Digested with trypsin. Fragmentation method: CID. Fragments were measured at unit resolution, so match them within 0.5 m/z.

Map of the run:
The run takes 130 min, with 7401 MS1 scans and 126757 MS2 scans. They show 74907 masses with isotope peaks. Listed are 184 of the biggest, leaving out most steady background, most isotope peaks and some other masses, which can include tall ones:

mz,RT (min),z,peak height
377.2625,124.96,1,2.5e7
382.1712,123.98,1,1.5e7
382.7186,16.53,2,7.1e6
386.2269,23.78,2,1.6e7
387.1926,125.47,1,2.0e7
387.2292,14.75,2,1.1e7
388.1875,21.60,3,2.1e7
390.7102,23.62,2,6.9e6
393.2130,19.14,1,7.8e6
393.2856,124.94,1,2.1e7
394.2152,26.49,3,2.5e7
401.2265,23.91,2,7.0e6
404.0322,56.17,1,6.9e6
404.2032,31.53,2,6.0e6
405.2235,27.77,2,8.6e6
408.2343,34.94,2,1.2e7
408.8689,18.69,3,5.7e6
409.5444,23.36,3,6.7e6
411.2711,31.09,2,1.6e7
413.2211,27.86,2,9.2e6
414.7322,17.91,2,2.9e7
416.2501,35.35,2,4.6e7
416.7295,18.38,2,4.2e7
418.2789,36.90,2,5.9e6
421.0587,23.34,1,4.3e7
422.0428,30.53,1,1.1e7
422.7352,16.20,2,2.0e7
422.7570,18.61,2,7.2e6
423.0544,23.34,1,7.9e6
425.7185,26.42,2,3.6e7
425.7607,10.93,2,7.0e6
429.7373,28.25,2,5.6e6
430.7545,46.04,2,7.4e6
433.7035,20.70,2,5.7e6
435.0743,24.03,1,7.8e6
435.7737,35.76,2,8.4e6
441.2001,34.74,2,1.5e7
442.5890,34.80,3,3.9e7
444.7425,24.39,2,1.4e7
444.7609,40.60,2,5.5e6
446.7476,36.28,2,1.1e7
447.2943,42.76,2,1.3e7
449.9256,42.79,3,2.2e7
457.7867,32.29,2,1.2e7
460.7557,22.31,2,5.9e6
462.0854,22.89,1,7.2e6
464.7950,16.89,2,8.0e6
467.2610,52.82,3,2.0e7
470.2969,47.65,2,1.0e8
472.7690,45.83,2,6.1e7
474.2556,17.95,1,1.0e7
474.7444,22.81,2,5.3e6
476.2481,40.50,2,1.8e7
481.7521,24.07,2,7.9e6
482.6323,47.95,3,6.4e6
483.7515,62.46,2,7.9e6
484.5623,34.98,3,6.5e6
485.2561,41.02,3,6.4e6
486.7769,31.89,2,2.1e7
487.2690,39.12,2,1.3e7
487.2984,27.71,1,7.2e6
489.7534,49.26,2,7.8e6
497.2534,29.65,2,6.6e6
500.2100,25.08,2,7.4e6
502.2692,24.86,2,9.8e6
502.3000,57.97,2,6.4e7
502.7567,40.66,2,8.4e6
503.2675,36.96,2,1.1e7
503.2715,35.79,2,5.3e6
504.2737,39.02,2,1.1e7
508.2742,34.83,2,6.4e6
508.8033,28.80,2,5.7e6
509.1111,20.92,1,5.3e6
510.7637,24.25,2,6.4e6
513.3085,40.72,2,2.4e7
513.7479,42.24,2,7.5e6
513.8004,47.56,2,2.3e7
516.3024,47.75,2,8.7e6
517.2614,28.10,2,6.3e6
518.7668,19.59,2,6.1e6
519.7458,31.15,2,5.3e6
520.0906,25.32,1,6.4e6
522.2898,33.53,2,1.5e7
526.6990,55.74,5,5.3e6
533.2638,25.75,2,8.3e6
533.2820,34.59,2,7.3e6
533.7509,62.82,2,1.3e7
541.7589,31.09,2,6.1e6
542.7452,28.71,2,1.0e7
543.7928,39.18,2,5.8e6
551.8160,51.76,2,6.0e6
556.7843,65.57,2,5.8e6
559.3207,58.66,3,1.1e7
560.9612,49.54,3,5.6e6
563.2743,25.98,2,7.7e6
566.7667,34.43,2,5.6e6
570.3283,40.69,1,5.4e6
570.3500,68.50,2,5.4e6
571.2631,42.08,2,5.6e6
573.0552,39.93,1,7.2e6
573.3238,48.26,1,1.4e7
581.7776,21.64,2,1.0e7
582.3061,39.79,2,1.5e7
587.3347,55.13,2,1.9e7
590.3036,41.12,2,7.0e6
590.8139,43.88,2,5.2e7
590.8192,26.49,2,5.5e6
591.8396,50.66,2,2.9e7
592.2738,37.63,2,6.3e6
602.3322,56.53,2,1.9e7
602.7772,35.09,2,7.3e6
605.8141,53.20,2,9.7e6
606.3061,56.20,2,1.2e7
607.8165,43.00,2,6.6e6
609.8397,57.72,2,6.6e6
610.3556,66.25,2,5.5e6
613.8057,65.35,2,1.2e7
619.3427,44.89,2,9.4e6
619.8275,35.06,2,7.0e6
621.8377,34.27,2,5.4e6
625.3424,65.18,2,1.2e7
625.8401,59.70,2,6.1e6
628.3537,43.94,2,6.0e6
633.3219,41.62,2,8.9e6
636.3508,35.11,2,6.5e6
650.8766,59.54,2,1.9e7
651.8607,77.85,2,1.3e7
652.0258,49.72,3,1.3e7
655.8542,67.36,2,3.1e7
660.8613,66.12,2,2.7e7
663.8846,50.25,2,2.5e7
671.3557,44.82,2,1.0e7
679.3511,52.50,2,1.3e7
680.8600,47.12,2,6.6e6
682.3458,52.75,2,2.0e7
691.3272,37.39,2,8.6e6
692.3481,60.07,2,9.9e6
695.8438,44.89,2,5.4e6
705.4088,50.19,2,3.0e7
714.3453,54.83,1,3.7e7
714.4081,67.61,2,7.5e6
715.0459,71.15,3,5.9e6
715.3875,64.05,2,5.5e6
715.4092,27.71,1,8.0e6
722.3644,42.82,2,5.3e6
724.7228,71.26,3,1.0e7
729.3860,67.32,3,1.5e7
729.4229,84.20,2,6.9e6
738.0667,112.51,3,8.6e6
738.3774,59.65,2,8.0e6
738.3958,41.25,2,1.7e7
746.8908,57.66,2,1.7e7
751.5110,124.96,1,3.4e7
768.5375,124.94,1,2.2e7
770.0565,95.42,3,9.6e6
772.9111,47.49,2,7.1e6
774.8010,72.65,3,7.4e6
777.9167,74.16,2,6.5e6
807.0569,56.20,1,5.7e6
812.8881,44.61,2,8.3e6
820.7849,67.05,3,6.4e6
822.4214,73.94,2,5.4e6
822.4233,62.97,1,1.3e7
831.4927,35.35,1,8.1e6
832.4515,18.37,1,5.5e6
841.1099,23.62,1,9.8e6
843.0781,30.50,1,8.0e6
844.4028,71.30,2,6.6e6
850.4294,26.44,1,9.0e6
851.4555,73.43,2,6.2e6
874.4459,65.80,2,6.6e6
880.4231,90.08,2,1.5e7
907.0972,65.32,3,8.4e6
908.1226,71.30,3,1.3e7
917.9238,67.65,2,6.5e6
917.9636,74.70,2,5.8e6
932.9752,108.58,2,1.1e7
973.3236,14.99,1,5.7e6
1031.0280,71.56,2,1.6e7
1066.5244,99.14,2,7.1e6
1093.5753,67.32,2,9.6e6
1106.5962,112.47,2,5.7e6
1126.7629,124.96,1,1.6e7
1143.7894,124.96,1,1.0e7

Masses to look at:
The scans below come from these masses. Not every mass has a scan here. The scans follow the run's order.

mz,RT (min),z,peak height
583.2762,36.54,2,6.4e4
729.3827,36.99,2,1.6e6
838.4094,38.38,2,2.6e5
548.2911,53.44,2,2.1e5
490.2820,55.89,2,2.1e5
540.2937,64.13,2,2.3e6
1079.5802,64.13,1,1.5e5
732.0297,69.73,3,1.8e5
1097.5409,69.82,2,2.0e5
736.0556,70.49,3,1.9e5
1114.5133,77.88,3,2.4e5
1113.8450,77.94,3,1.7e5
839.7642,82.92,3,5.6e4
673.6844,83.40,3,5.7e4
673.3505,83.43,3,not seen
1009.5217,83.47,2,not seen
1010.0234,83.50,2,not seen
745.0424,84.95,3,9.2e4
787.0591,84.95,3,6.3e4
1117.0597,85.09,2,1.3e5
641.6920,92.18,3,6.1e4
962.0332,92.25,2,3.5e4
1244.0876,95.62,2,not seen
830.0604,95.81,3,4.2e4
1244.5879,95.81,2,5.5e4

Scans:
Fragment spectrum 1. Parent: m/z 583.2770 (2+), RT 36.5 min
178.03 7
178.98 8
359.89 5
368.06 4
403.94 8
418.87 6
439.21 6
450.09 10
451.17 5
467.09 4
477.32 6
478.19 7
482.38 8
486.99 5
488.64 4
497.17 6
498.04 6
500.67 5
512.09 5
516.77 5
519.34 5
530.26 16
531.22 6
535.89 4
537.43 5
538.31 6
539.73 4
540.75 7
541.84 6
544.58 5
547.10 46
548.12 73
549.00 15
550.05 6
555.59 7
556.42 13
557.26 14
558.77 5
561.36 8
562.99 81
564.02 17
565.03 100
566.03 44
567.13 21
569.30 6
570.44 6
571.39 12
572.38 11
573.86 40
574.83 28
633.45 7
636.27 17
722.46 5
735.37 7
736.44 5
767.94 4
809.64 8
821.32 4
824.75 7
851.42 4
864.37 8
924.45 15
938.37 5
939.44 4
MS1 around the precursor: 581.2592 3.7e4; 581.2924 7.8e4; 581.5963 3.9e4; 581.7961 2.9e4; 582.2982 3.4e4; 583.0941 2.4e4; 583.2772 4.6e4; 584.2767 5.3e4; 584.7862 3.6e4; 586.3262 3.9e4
Fragment assignments:
- 450.09: y4
- 565.03: y5 +D
- 636.27: y6 +A
- 735.37: y7 +V
- 864.37: y8 +E
- 530.26: b5
- 573.86: prec-H2O++
- 531.22: b5 13C
- 566.03: y5 13C
Potential peptides:
#1 TAEEVADFGAR, probability 95%

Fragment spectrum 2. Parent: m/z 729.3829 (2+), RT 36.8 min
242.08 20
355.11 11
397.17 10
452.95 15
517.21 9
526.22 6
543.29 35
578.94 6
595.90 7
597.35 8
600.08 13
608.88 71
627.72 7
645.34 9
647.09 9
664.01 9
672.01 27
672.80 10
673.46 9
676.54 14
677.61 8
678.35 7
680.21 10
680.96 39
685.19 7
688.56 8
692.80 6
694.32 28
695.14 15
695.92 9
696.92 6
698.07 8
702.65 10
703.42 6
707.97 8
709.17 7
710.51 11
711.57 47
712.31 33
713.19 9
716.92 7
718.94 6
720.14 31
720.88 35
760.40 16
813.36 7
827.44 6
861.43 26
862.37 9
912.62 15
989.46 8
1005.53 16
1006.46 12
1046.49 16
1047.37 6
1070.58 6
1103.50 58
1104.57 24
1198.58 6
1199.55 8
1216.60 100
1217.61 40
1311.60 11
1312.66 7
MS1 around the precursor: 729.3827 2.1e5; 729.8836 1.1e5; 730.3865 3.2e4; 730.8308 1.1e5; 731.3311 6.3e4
Fragment assignments:
- 517.21: y4
- 645.34: y5 +Q
- 760.40: y6 +D
- 861.43: y7 +T
- 989.46: y8 +Q
- 1046.49: y9 +G
- 1103.50: y10 +G
- 1216.60: y11 +L
- 608.88: y11++
- 242.08: b2 +IQ
- 355.11: b3 +L
- 597.35: b6 +GGQ
- 813.36: b8 +TD
- 1070.58: b10 +QE
- 1311.60: b12 +QL
- 543.29: y10-H2O++
- 1199.55: y11-NH3
- 664.01: y12-H2O++
- 720.14: prec-H2O++
- 862.37: y7 13C
- 1047.37: y9 13C
- 1104.57: y10 13C
- 1217.61: y11 13C
- 1312.66: b12 13C
Potential peptides:
#1 IQLGGQTDQEQLK, probability 99%

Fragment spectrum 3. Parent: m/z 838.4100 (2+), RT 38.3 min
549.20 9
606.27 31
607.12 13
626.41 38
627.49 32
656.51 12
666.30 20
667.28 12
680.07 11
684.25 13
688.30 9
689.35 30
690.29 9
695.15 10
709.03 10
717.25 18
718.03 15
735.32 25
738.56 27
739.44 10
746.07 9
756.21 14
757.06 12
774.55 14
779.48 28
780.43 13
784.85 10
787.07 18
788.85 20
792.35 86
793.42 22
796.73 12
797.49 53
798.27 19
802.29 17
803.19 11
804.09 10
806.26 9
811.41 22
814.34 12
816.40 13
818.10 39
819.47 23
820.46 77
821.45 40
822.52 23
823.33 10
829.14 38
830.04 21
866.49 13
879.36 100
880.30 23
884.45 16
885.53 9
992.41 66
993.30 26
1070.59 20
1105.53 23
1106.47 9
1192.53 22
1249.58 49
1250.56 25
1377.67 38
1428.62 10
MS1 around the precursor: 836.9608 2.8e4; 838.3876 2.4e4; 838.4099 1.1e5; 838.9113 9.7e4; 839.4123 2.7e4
Fragment assignments:
- 549.20: y5
- 606.27: y6 +G
- 735.32: y7 +E
- 792.35: y8 +G
- 879.36: y9 +S
- 992.41: y10 +L
- 1105.53: y11 +I
- 1192.53: y12 +S
- 1249.58: y13 +G
- 1377.67: y14 +Q
- 689.35: y14++
- 774.55: y16++ +AV
- 684.25: b8
- 797.49: b9 +L
- 884.45: b10 +S
- 1070.59: b12 +GE
- 1428.62: b16
- 717.25: y7-H2O
- 666.30: b8-H2O
- 779.48: b9-H2O
- 866.49: b10-H2O
- 829.14: prec-H2O++
- 607.12: y6 13C
- 793.42: y8 13C
- 880.30: y9 13C
- 885.53: b10 13C
- 993.30: y10 13C
- 1106.47: y11 13C
- 1250.56: y13 13C
Potential peptides:
#1 GAAVQGSILSGEGGDETK, probability 99%

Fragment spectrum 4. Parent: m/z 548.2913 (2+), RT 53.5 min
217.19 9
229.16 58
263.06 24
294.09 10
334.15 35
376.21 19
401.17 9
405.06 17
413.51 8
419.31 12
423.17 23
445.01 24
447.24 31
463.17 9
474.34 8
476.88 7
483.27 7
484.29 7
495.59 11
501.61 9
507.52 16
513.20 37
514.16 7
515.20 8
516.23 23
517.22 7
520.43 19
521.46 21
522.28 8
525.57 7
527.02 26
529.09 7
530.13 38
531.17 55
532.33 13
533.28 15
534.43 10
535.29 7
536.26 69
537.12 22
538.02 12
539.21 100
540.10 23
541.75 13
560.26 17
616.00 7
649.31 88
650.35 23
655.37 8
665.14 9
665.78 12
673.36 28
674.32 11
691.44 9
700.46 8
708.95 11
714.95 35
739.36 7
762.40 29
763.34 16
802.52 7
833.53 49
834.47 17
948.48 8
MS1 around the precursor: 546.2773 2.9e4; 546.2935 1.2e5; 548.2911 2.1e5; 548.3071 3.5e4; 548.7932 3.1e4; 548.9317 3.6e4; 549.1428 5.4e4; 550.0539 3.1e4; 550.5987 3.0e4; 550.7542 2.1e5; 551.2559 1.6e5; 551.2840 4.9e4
Fragment assignments:
- 294.09: y2 +M[Oxidation]K
- 423.17: y3 +E
- 536.26: y4 +I
- 649.31: y5 +L
- 762.40: y6 +L
- 833.53: y7 +A
- 948.48: y8 +D
- 263.06: b2 +FD
- 334.15: b3 +A
- 447.24: b4 +L
- 560.26: b5 +L
- 673.36: b6 +I
- 802.52: b7 +E
- 655.37: b6-H2O
- 539.21: prec-H2O++
- 537.12: y4 13C
- 650.35: y5 13C
- 674.32: b6 13C
- 763.34: y6 13C
- 834.47: y7 13C
Potential peptides:
#1 FDALLIEM[Oxidation]K, probability 99%

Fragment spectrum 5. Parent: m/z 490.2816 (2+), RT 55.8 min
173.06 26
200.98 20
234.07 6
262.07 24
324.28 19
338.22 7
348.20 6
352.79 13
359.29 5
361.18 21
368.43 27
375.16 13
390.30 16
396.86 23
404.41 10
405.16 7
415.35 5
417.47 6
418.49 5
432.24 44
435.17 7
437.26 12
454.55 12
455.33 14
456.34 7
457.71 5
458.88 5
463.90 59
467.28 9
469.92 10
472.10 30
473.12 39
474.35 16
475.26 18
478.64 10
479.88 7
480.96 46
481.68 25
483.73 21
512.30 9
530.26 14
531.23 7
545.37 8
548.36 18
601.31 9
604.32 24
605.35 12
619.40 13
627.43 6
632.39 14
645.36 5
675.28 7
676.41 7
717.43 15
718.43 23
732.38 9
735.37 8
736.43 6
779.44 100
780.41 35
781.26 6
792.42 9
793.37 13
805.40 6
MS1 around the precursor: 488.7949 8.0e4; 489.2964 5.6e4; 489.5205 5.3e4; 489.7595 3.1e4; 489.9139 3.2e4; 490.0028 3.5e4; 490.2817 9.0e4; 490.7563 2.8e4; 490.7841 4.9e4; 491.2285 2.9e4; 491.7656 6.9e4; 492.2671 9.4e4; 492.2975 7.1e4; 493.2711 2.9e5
Fragment assignments:
- 262.07: y2 +SR
- 361.18: y3 +V
- 432.24: y4 +A
- 545.37: y5 +L
- 632.39: y6 +S
- 779.44: y7 +F
- 390.30: y7++
- 200.98: b2 +SI
- 348.20: b3 +F
- 435.17: b4 +S
- 548.36: b5 +L
- 619.40: b6 +A
- 718.43: b7 +V
- 805.40: b8 +S
- 530.26: b5-H2O
- 601.31: b6-H2O
- 173.06: a2
- 480.96: prec-H2O++
- 780.41: y7 13C
Potential peptides:
#1 SIFSLAVSR, probability 99%

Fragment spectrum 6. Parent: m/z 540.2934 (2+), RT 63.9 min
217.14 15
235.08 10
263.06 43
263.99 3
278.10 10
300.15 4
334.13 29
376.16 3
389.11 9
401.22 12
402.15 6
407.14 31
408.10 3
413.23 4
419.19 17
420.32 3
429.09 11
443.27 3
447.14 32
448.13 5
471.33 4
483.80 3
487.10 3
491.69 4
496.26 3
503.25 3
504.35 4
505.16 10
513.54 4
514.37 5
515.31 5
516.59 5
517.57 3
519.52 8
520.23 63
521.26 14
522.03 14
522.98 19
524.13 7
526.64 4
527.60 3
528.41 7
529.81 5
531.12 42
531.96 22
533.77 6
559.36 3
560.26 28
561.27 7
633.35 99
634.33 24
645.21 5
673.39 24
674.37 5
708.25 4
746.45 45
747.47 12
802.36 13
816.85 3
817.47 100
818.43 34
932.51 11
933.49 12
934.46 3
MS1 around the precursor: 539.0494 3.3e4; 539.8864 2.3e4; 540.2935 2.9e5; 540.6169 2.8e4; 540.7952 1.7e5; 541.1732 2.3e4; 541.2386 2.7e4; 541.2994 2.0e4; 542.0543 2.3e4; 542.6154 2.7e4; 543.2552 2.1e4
Relative to scan 4, the neutral mass is about 16.00 Da lighter. Shared peaks include that scan's b2, b3, b4, b5, b6 and b7. Shifted by that mass: scan 4's y2 to 278.10, y3 to 407.14, y4 to 520.23, y5 to 633.35, y6 to 746.45.
Fragment assignments:
- 278.10: y2 +MK
- 407.14: y3 +E
- 520.23: y4 +I
- 633.35: y5 +L
- 746.45: y6 +L
- 817.47: y7 +A
- 932.51: y8 +D
- 263.06: b2 +FD
- 334.13: b3 +A
- 447.14: b4 +L
- 560.26: b5 +L
- 673.39: b6 +I
- 802.36: b7 +E
- 933.49: b8 +M
- 389.11: y3-H2O
- 503.25: y4-NH3
- 235.08: a2
- 419.19: a4
- 531.12: prec-H2O++
- 408.10: y3 13C
- 448.13: b4 13C
- 521.26: y4 13C
- 561.27: b5 13C
- 634.33: y5 13C
- 674.37: b6 13C
- 747.47: y6 13C
- 818.43: y7 13C
- 934.46: b8 13C
Potential peptides:
#1 FDALLIEMK, probability 99%

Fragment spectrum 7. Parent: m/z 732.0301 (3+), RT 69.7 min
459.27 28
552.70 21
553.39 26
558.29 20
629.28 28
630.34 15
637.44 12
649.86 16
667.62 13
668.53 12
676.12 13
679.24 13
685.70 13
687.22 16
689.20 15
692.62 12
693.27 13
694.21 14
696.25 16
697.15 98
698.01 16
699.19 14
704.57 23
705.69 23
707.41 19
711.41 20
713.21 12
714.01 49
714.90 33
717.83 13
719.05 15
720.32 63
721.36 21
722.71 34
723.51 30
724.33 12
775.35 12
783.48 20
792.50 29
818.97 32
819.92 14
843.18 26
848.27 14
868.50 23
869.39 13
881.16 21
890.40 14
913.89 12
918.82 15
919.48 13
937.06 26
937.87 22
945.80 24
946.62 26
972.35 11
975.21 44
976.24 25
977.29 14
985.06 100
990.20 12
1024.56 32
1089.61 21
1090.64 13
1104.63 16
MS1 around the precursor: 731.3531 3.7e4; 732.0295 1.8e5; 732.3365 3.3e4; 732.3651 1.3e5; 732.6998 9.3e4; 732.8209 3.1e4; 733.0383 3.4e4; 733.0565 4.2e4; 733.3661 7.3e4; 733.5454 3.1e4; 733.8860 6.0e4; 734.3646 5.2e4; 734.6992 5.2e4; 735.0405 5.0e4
Fragment assignments:
- 459.27: y4
- 558.29: y5 +V
- 792.50: y7 +YA
- 972.35: b9
- 637.44: b12++ +AET
- 818.97: b15++ +EYA
- 868.50: b16++ +V
- 975.21: b18++ +NV
- 1024.56: b19++ +V
- 629.28: y6 or b6
- 783.48: y14++ or b14++
Potential peptides:
#1 SSEPVELTEAETEYAVNVVK, probability 90%

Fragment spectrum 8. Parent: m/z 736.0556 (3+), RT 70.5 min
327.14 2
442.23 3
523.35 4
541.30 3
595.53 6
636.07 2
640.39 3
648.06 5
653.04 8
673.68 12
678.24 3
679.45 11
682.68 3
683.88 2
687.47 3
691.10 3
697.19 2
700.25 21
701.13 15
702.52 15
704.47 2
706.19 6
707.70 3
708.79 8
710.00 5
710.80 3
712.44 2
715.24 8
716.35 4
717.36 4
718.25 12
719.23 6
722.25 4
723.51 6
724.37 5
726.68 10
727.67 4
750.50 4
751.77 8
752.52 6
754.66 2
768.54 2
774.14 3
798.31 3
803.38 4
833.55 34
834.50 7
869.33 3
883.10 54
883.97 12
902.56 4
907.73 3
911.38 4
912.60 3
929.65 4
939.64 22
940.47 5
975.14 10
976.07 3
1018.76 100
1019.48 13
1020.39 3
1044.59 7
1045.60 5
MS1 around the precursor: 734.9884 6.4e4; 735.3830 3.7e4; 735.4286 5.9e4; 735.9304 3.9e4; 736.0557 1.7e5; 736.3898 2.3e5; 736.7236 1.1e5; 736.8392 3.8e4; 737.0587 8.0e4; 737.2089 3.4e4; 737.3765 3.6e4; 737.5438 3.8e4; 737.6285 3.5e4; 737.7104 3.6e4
Fragment assignments:
- 702.52: y13++
- 833.55: y15++ +YV
- 883.10: y16++ +V
- 939.64: y17++ +I
- 975.14: y18++ +A
- 1018.76: y19++ +S
- 679.45: y19+++
- 442.23: b5
- 541.30: b6 +V
- 704.47: b7 +Y
- 803.38: b8 +V
- 902.56: b9 +V
- 523.35: b6-H2O
Potential peptides:
#1 AVSAIVYVVDAADRENMAIAK, probability 99%

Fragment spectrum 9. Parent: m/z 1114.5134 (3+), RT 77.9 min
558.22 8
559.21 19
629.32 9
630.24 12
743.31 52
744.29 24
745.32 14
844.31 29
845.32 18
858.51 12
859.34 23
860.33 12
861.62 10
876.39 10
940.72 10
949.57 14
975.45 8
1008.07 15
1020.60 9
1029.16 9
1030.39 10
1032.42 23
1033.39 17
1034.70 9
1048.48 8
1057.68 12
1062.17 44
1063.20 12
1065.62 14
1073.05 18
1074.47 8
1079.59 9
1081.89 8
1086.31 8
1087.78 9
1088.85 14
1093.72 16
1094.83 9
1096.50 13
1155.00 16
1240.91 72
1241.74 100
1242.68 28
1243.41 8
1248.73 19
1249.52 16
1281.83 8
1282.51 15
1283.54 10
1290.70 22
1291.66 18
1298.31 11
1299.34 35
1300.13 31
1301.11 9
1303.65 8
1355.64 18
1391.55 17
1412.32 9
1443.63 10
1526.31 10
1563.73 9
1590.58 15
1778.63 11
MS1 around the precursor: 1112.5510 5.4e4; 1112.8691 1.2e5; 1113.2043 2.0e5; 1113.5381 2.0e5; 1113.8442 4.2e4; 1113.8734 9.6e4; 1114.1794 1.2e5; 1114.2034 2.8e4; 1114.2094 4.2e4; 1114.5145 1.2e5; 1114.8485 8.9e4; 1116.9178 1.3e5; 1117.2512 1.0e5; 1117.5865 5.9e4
Fragment assignments:
- 743.31: y6
- 844.31: y7 +T
- 975.45: y8 +M
- 1032.42: y9 +G
- 1282.51: y11 +YS
- 876.39: b16++
- 949.57: b17++ +F
- 1155.00: b20++ +C[Carbamidomethyl]YS
- 1248.73: b22++ +GM
- 1299.34: b23++ +T
- 1412.32: b25++ +PE
- 629.32: y5-NH3
- 1303.65: b12-H2O
- 1020.60: b18-H2O++
- 744.29: y6 13C
- 845.32: y7 13C
- 1033.39: y9 13C
- 1283.54: y11 13C
Potential peptides:
#1 LGSPLSWEHVTNQIGMFC[Carbamidomethyl]YSGMTPEQVDR via the M+2 peak, probability 90%

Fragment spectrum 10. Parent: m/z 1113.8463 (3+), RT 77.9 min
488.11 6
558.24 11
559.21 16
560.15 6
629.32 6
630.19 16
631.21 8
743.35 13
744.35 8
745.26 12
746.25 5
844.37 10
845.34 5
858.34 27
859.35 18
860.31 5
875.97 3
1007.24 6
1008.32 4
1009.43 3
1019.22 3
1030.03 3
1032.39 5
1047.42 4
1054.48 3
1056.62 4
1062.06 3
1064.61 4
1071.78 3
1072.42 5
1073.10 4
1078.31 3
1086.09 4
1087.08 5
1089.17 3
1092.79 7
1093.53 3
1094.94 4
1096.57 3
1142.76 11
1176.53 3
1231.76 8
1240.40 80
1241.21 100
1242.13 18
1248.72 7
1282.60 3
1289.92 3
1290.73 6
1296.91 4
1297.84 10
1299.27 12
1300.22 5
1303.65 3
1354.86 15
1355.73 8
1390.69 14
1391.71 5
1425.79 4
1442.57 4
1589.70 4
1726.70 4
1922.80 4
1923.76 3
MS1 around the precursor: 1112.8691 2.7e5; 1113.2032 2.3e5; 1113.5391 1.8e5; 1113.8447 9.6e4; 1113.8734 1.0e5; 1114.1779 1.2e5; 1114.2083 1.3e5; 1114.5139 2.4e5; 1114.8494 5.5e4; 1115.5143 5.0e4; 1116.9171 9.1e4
Fragment assignments:
- 743.35: y6
- 844.37: y7 +T
- 1032.39: y9 +GM
- 1282.60: y11 +YS
- 1442.57: y12 +C[Carbamidomethyl]
- 1589.70: y13 +F
- 875.97: b16++
- 1248.72: b22++
- 1299.27: b23++ +T
- 629.32: y5-NH3
- 1303.65: b12-H2O
- 1240.40: b22-NH3++
- 845.34: y7 13C
Potential peptides:
#1 LGSPLSWEHVTNQIGMFC[Carbamidomethyl]YSGMTPEQVDR, probability 90%

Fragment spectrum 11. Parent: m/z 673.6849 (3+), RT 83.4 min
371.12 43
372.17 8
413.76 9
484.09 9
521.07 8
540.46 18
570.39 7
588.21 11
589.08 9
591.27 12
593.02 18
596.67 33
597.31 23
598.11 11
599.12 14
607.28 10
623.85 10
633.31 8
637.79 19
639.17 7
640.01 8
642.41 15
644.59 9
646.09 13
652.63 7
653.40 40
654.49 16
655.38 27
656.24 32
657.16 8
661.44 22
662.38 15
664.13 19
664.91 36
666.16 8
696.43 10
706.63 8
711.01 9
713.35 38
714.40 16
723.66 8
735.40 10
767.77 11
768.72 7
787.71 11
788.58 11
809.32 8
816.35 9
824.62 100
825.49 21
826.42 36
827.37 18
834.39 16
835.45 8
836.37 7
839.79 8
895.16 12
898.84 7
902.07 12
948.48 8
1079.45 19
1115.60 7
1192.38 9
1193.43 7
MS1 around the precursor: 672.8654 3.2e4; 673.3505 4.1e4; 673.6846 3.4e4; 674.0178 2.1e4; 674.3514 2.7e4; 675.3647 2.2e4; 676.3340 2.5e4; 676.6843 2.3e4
Fragment assignments:
- 371.12: y3 +PVR
- 713.35: y6 +DNL
- 826.42: y7 +L
- 413.76: y7++
- 593.02: y10++ +NMI
- 642.41: y11++ +V
- 706.63: y12++ +Q
- 902.07: y15++ +DLY
- 607.28: b5
- 735.40: b6 +Q
- 834.39: b7 +V
- 948.48: b8 +N
- 1079.45: b9 +M
- 540.46: b9++
- 596.67: b10++ +I
- 653.40: b11++ +L
- 711.01: b12++ +D
- 767.77: b13++ +N
- 824.62: b14++ +L
- 633.31: y11-H2O++
- 816.35: b7-H2O
- 372.17: y3 13C
- 714.40: y6 13C
- 827.37: y7 13C
Potential peptides:
#1 SQDLYQVNMILDNLPVR via the M+1 peak, probability 99%

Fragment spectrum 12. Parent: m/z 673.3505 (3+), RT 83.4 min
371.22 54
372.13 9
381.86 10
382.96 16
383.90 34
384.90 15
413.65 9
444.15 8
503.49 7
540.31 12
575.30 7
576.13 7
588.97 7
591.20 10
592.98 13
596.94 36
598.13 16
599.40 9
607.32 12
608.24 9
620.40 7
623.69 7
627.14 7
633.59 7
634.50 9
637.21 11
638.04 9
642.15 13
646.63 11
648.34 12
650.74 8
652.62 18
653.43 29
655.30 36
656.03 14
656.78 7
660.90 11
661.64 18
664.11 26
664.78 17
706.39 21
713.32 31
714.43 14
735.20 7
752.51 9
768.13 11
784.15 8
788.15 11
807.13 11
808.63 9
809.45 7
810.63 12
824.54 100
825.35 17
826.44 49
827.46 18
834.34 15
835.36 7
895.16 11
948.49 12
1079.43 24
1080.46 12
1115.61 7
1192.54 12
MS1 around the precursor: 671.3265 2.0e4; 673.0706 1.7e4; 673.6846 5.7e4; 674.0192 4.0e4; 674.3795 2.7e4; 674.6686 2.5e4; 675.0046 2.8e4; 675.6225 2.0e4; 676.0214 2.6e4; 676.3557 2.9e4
Fragment assignments:
- 371.22: y3 +PVR
- 713.32: y6 +DNL
- 826.44: y7 +L
- 592.98: y10++ +NMI
- 706.39: y12++ +QV
- 788.15: y13++ +Y
- 444.15: b4
- 607.32: b5 +Y
- 735.20: b6 +Q
- 834.34: b7 +V
- 948.49: b8 +N
- 1079.43: b9 +M
- 540.31: b9++
- 1192.54: b10 +I
- 596.94: b10++
- 653.43: b11++ +L
- 768.13: b13++ +DN
- 824.54: b14++ +L
- 372.13: y3 13C
- 714.43: y6 13C
- 827.46: y7 13C
- 835.36: b7 13C
- 1080.46: b9 13C
Potential peptides:
#1 SQDLYQVNMILDNLPVR, probability 99%

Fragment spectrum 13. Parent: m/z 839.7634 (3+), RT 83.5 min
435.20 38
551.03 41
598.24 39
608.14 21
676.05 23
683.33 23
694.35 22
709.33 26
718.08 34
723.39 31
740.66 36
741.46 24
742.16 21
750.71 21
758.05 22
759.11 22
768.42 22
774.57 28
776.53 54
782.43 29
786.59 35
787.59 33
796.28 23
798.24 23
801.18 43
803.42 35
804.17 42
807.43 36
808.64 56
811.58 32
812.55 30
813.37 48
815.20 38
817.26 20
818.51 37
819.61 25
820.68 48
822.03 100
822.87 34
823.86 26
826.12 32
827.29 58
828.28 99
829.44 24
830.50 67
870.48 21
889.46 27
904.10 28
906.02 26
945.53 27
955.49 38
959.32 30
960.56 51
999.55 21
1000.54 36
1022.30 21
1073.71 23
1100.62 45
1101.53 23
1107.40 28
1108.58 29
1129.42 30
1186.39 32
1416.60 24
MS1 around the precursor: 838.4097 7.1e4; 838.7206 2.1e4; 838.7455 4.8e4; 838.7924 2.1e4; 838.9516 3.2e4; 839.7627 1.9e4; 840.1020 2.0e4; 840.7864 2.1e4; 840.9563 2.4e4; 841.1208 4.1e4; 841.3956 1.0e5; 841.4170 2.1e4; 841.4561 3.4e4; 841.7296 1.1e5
Fragment assignments:
- 1100.62: y10
- 551.03: y10++
- 608.14: y11++ +D
- 694.35: y13++ +AT
- 870.48: b8
- 1416.60: b13
- 709.33: b13++
- 801.18: b15++ +PS
- 1022.30: b19++
- 1129.42: b10 or b21++
- 1101.53: y10 13C
Potential peptides:
#1 TLDGIQIEMQATDPSEISLDVIK via the M+1 peak, probability 85%

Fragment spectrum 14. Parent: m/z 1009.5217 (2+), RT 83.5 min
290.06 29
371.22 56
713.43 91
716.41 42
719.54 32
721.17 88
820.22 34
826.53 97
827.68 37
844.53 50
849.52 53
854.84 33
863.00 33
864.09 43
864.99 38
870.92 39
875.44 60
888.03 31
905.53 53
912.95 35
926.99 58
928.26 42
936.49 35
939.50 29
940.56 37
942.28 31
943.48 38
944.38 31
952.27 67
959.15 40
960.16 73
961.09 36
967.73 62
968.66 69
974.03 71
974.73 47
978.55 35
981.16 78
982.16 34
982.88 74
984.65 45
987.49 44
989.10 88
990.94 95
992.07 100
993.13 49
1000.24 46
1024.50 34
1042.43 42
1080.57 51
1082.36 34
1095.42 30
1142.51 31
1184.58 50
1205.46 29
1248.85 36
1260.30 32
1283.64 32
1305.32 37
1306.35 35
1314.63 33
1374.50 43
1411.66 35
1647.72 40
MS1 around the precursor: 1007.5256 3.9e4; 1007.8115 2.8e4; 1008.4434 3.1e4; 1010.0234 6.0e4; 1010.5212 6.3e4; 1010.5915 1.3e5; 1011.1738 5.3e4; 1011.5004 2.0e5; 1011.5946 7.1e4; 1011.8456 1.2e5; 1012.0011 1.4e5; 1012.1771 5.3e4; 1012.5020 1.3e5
Same neutral mass as scan 12, in a different charge state and at about the same time. Shared peaks include that scan's y3, y6 and y7.
Fragment assignments:
- 371.22: y3 +PVR
- 713.43: y6 +DNL
- 826.53: y7 +L
- 939.50: y8 +I
- 1184.58: y10 +NM
- 1283.64: y11 +V
- 1411.66: y12 +Q
- 844.53: y14++ +LY
- 1647.72: b14
- 1000.24: prec-H2O++
- 827.68: y7 13C
Potential peptides:
#1 SQDLYQVNMILDNLPVR, probability 90%

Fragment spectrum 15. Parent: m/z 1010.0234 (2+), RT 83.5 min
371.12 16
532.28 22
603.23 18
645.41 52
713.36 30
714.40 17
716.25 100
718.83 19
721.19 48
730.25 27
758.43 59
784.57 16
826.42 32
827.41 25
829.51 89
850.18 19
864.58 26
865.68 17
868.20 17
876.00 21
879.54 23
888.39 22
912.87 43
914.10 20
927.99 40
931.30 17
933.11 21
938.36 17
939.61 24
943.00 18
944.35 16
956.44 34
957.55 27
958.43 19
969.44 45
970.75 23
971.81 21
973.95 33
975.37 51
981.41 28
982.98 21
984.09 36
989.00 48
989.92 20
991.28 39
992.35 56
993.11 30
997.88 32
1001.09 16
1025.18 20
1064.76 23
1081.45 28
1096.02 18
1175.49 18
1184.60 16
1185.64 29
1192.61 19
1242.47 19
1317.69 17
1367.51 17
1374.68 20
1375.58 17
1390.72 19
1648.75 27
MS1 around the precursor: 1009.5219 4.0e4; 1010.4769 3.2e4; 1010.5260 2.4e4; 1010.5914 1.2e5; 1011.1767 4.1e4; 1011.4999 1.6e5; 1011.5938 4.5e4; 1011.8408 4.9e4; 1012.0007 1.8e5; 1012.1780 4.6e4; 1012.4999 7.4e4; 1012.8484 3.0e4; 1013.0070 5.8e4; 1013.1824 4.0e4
Fragment assignments:
- 371.12: y3 +PVR
- 713.36: y6 +DNL
- 826.42: y7 +L
- 939.61: y8 +I
- 1184.60: y10 +NM
- 1192.61: b10
- 931.30: b8-NH3
- 1175.49: b10-NH3
- 714.40: y6 13C
Potential peptides:
#1 SQDLYQVNMILDNLPVR via the M+1 peak, probability 40%

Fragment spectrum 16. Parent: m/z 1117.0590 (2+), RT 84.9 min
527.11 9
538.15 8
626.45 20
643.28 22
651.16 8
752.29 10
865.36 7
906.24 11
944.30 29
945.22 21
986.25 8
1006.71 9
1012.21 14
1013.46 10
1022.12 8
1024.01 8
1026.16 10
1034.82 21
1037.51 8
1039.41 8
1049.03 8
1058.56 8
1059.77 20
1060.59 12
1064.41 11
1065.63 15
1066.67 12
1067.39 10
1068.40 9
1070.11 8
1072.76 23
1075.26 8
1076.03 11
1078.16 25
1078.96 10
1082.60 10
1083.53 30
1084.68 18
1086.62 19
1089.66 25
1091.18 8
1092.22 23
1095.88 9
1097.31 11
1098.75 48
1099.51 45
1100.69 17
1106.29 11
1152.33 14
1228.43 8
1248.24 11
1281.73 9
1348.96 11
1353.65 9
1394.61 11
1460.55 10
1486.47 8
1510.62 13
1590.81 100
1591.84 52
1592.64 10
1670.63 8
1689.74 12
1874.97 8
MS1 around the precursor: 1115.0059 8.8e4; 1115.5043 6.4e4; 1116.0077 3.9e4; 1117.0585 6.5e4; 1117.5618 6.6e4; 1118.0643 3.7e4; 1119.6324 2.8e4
Fragment assignments:
- 538.15: y4
- 651.16: y5 +I
- 752.29: y6 +T
- 865.36: y7 +L
- 1037.51: y9 +GD
- 1152.33: y10 +D
- 1281.73: y11 +E
- 1394.61: y12 +L
- 1590.81: y14 +PV
- 1689.74: y15 +V
- 1874.97: y17 +GQ
- 643.28: b6
- 527.11: b5-NH3
- 1064.41: b10-NH3
- 1591.84: y14 13C
Potential peptides:
#1 NPFGQVPVLEDGDLTIFESR, probability 50%
#2 NPFGQVPVLEDGDLTLFESR, probability 50%
Mass alone cannot separate the I and L versions.

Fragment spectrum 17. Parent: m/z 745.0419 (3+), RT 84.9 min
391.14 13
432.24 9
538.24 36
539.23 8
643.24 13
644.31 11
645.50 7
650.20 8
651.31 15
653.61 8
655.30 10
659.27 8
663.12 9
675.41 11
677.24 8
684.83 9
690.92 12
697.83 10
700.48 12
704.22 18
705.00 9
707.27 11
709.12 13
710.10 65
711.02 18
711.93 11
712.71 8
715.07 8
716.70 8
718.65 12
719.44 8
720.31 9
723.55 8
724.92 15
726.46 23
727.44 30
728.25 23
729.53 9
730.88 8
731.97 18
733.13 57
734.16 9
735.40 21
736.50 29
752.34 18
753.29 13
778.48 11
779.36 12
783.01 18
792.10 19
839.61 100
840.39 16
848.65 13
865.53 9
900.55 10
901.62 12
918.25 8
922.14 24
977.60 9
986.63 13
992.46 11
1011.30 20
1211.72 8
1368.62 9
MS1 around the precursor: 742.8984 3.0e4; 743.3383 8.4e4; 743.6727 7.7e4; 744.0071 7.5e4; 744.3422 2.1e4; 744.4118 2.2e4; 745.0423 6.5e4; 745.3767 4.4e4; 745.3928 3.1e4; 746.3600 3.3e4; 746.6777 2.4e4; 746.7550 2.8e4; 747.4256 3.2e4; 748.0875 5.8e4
Fragment assignments:
- 391.14: y3 +ESR
- 538.24: y4 +F
- 651.31: y5 +I
- 752.34: y6 +T
- 865.53: y7 +L
- 697.83: y12++
- 643.24: b6
- 1368.62: b13
- 684.83: b13++
- 792.10: b15++ +LT
- 848.65: b16++ +I
- 922.14: b17++ +F
- 986.63: b18++ +E
- 783.01: b15-H2O++
- 839.61: b16-H2O++
- 977.60: b18-H2O++
- 539.23: y4 13C
Potential peptides:
#1 NPFGQVPVLEDGDLTIFESR, probability 45%
#2 NPFGQVPVLEDGDLTLFESR, probability 45%
Mass alone cannot separate the I and L versions.

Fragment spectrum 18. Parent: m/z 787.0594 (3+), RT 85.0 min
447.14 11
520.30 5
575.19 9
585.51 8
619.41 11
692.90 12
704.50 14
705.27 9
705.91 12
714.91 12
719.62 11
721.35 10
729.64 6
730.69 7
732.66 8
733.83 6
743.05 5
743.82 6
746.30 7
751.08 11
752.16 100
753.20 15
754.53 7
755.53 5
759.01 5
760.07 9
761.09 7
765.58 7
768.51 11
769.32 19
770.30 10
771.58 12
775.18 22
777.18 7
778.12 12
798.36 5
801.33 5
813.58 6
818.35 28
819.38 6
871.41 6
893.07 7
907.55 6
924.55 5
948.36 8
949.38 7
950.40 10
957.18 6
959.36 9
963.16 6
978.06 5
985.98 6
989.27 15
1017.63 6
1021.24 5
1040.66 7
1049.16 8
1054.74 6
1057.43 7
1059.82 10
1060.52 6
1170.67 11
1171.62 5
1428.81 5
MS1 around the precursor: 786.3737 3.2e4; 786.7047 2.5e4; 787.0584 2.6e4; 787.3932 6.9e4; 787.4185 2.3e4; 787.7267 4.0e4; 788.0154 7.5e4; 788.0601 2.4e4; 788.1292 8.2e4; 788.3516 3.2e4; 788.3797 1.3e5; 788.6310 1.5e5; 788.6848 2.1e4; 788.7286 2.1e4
Fragment assignments:
- 447.14: y4
- 575.19: y5 +Q
- 704.50: y6 +E
- 818.35: y7 +N
- 1060.52: y9 +EL
- 1059.82: y20++
- 798.36: b8
- 1057.43: b11 +TSA
- 1170.67: b12 +I
- 1428.81: b14 +EE
- 714.91: b14++
- 771.58: b15++ +L
- 893.07: b17++ +NE
- 957.18: b18++ +Q
- 801.33: y7-NH3
- 520.30: b11-H2O++
- 705.91: b14-H2O++
- 819.38: y7 13C
- 1171.62: b12 13C
Potential peptides:
#1 LQSALADVTSAIEELNEQGQDK, probability 99%

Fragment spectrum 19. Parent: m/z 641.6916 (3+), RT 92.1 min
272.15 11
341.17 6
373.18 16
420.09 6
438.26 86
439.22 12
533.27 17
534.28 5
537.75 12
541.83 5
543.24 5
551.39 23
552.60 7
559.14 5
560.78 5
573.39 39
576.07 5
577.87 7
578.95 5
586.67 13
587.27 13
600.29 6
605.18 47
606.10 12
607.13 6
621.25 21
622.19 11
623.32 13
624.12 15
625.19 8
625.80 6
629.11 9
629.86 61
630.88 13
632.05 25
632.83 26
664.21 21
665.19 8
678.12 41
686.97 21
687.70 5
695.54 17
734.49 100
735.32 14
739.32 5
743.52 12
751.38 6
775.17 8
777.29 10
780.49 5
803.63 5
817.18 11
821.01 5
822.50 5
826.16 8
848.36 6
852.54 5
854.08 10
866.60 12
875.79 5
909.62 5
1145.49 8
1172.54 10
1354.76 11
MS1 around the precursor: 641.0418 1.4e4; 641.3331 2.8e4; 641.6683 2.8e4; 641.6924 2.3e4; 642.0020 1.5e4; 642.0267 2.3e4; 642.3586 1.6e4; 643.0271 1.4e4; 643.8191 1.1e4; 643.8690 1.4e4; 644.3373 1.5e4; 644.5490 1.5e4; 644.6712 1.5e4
Fragment assignments:
- 341.17: y3 +PPK
- 438.26: y4 +P
- 551.39: y5 +L
- 751.38: y7 +LS
- 822.50: y8 +A
- 848.36: y17++
- 600.29: b7
- 1172.54: b13
- 586.67: b13++
- 686.97: b15++ +LS
- 743.52: b16++ +L
- 533.27: y5-H2O
- 577.87: b13-H2O++
- 1354.76: b15-H2O
- 678.12: b15-H2O++
- 734.49: b16-H2O++ or y7-NH3
- 439.22: y4 13C
Potential peptides:
#1 LGGTASLADLMAALSLPPPK, probability 90%

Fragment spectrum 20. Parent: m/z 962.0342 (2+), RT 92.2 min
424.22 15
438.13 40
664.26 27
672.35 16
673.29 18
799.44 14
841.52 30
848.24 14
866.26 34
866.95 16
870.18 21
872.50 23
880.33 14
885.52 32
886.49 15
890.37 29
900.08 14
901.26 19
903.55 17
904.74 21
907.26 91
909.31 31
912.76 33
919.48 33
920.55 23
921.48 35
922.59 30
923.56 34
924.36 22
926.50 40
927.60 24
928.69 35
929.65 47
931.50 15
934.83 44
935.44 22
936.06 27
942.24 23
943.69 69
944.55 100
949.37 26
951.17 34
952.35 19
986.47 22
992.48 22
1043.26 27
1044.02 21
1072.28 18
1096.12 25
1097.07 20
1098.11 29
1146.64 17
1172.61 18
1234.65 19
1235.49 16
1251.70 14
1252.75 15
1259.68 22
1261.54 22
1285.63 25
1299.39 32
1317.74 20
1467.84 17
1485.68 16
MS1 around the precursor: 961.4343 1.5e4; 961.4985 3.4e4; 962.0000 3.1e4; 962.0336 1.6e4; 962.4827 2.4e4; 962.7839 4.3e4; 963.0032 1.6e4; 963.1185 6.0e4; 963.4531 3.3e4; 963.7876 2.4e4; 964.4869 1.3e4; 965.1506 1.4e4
Fragment assignments:
- 438.13: y4
- 1252.75: y12
- 1172.61: b13
- 1285.63: b14 +L
- 1485.68: b16 +SL
- 1234.65: y12-H2O
- 1467.84: b16-H2O
- 1235.49: y12-H2O 13C
Potential peptides:
#1 LGGTASLADLMAALSLPPPK, probability 90%

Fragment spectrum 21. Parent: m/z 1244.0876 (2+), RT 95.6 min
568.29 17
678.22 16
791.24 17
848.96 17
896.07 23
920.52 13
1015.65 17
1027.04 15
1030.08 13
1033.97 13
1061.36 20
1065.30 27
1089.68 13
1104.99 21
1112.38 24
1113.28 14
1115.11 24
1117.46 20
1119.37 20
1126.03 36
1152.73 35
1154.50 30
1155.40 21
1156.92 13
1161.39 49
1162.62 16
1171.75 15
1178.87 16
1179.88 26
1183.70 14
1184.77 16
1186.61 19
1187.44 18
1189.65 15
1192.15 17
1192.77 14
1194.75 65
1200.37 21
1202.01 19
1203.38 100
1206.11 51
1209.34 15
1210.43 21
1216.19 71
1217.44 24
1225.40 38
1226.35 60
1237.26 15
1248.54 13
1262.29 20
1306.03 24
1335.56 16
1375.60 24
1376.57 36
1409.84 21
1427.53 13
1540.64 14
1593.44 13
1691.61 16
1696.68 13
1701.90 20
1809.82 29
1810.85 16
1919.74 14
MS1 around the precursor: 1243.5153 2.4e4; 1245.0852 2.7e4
Fragment assignments:
- 791.24: y6
- 1061.36: y9 +AQA
- 1217.44: y11 +GV
- 1919.74: y18
- 568.29: b6
- 1696.68: b18
- 1809.82: b19 +I
- 1200.37: y11-NH3
- 678.22: y5 or b8-H2O
- 1810.85: b19 13C
Potential peptides:
#1 AVANVIGATNDEDGVAQAIYDYAF, probability 80%

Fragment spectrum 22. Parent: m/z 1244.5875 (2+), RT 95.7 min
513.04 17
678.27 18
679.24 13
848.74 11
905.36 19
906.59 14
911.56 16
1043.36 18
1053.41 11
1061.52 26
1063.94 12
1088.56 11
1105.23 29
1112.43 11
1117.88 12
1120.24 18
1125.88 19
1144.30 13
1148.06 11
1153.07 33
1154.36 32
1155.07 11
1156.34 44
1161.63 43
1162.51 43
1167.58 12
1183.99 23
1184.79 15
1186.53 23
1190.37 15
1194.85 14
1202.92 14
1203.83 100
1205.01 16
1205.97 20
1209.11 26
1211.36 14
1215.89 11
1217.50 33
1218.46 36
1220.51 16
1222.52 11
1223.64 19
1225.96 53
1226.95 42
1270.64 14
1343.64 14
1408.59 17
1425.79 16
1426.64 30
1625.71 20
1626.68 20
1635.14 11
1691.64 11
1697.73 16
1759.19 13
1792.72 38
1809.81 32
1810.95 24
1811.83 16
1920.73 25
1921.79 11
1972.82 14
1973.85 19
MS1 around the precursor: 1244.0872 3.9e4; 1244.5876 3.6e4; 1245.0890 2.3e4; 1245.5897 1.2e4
Fragment assignments:
- 678.27: y5
- 1061.52: y9
- 1217.50: y11 +GV
- 911.56: b10
- 1270.64: b13 +DED
- 1426.64: b15 +GV
- 1625.71: b17 +AQ
- 1809.81: b19 +AI
- 1972.82: b20 +Y
- 1043.36: y9-H2O
- 1408.59: b15-H2O
- 1626.68: b17 13C
- 1810.95: b19 13C
- 1973.85: b20 13C
Potential peptides:
#1 AVANVIGATNDEDGVAQAIYDYAF via the M+1 peak, probability 90%

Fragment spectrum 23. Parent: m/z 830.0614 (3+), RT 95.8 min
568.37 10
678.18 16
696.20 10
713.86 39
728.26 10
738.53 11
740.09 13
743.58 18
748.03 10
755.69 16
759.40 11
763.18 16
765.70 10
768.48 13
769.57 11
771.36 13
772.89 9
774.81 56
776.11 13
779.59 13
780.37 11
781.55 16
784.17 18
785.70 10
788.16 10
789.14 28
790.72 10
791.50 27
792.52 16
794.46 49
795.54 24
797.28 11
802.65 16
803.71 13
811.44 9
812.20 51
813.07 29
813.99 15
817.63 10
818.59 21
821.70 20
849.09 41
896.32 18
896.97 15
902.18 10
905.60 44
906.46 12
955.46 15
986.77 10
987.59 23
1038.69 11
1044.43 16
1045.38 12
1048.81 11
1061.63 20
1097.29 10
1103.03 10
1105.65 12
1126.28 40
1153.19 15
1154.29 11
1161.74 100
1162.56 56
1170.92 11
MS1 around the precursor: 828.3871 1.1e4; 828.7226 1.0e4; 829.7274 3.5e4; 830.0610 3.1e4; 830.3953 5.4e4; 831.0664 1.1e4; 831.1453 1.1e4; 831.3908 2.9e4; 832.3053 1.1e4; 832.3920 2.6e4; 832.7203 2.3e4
Fragment assignments:
- 678.18: y5
- 791.50: y6 +I
- 1061.63: y9 +AQA
- 568.37: b6
- 713.86: b15++
- 849.09: b18++ +AQA
- 905.60: b19++ +I
- 1126.28: b22++ +YDY
- 1161.74: b23++ +A
- 1044.43: b21++ or y9-NH3
- 792.52: y6 13C
Potential peptides:
#1 AVANVIGATNDEDGVAQAIYDYAF via the M+1 peak, probability 90%

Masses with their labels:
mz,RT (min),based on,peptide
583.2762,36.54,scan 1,TAEEVADFGAR
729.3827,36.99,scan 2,IQLGGQTDQEQLK
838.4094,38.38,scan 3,GAAVQGSILSGEGGDETK
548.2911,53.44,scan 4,FDALLIEM[Oxidation]K
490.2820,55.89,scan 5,SIFSLAVSR
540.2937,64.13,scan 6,FDALLIEMK
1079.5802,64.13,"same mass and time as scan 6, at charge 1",FDALLIEMK
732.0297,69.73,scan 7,SSEPVELTEAETEYAVNVVK
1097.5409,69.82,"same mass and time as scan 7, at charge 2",SSEPVELTEAETEYAVNVVK
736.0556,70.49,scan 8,AVSAIVYVVDAADRENMAIAK
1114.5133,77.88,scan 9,LGSPLSWEHVTNQIGMFC[Carbamidomethyl]YSGMTPEQVDR via the M+2 peak
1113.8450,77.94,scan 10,LGSPLSWEHVTNQIGMFC[Carbamidomethyl]YSGMTPEQVDR
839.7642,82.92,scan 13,TLDGIQIEMQATDPSEISLDVIK via the M+1 peak
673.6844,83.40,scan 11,SQDLYQVNMILDNLPVR via the M+1 peak
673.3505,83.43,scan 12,SQDLYQVNMILDNLPVR
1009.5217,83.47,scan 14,SQDLYQVNMILDNLPVR
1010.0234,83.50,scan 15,SQDLYQVNMILDNLPVR via the M+1 peak (only a guess)
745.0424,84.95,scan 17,NPFGQVPVLEDGDLTIFESR (I or L uncertain)
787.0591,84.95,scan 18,LQSALADVTSAIEELNEQGQDK
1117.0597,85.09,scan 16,NPFGQVPVLEDGDLTIFESR (I or L uncertain)
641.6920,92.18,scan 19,LGGTASLADLMAALSLPPPK
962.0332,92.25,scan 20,LGGTASLADLMAALSLPPPK
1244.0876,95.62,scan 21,AVANVIGATNDEDGVAQAIYDYAF (uncertain)
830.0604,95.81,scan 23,AVANVIGATNDEDGVAQAIYDYAF via the M+1 peak
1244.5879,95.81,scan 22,AVANVIGATNDEDGVAQAIYDYAF via the M+1 peak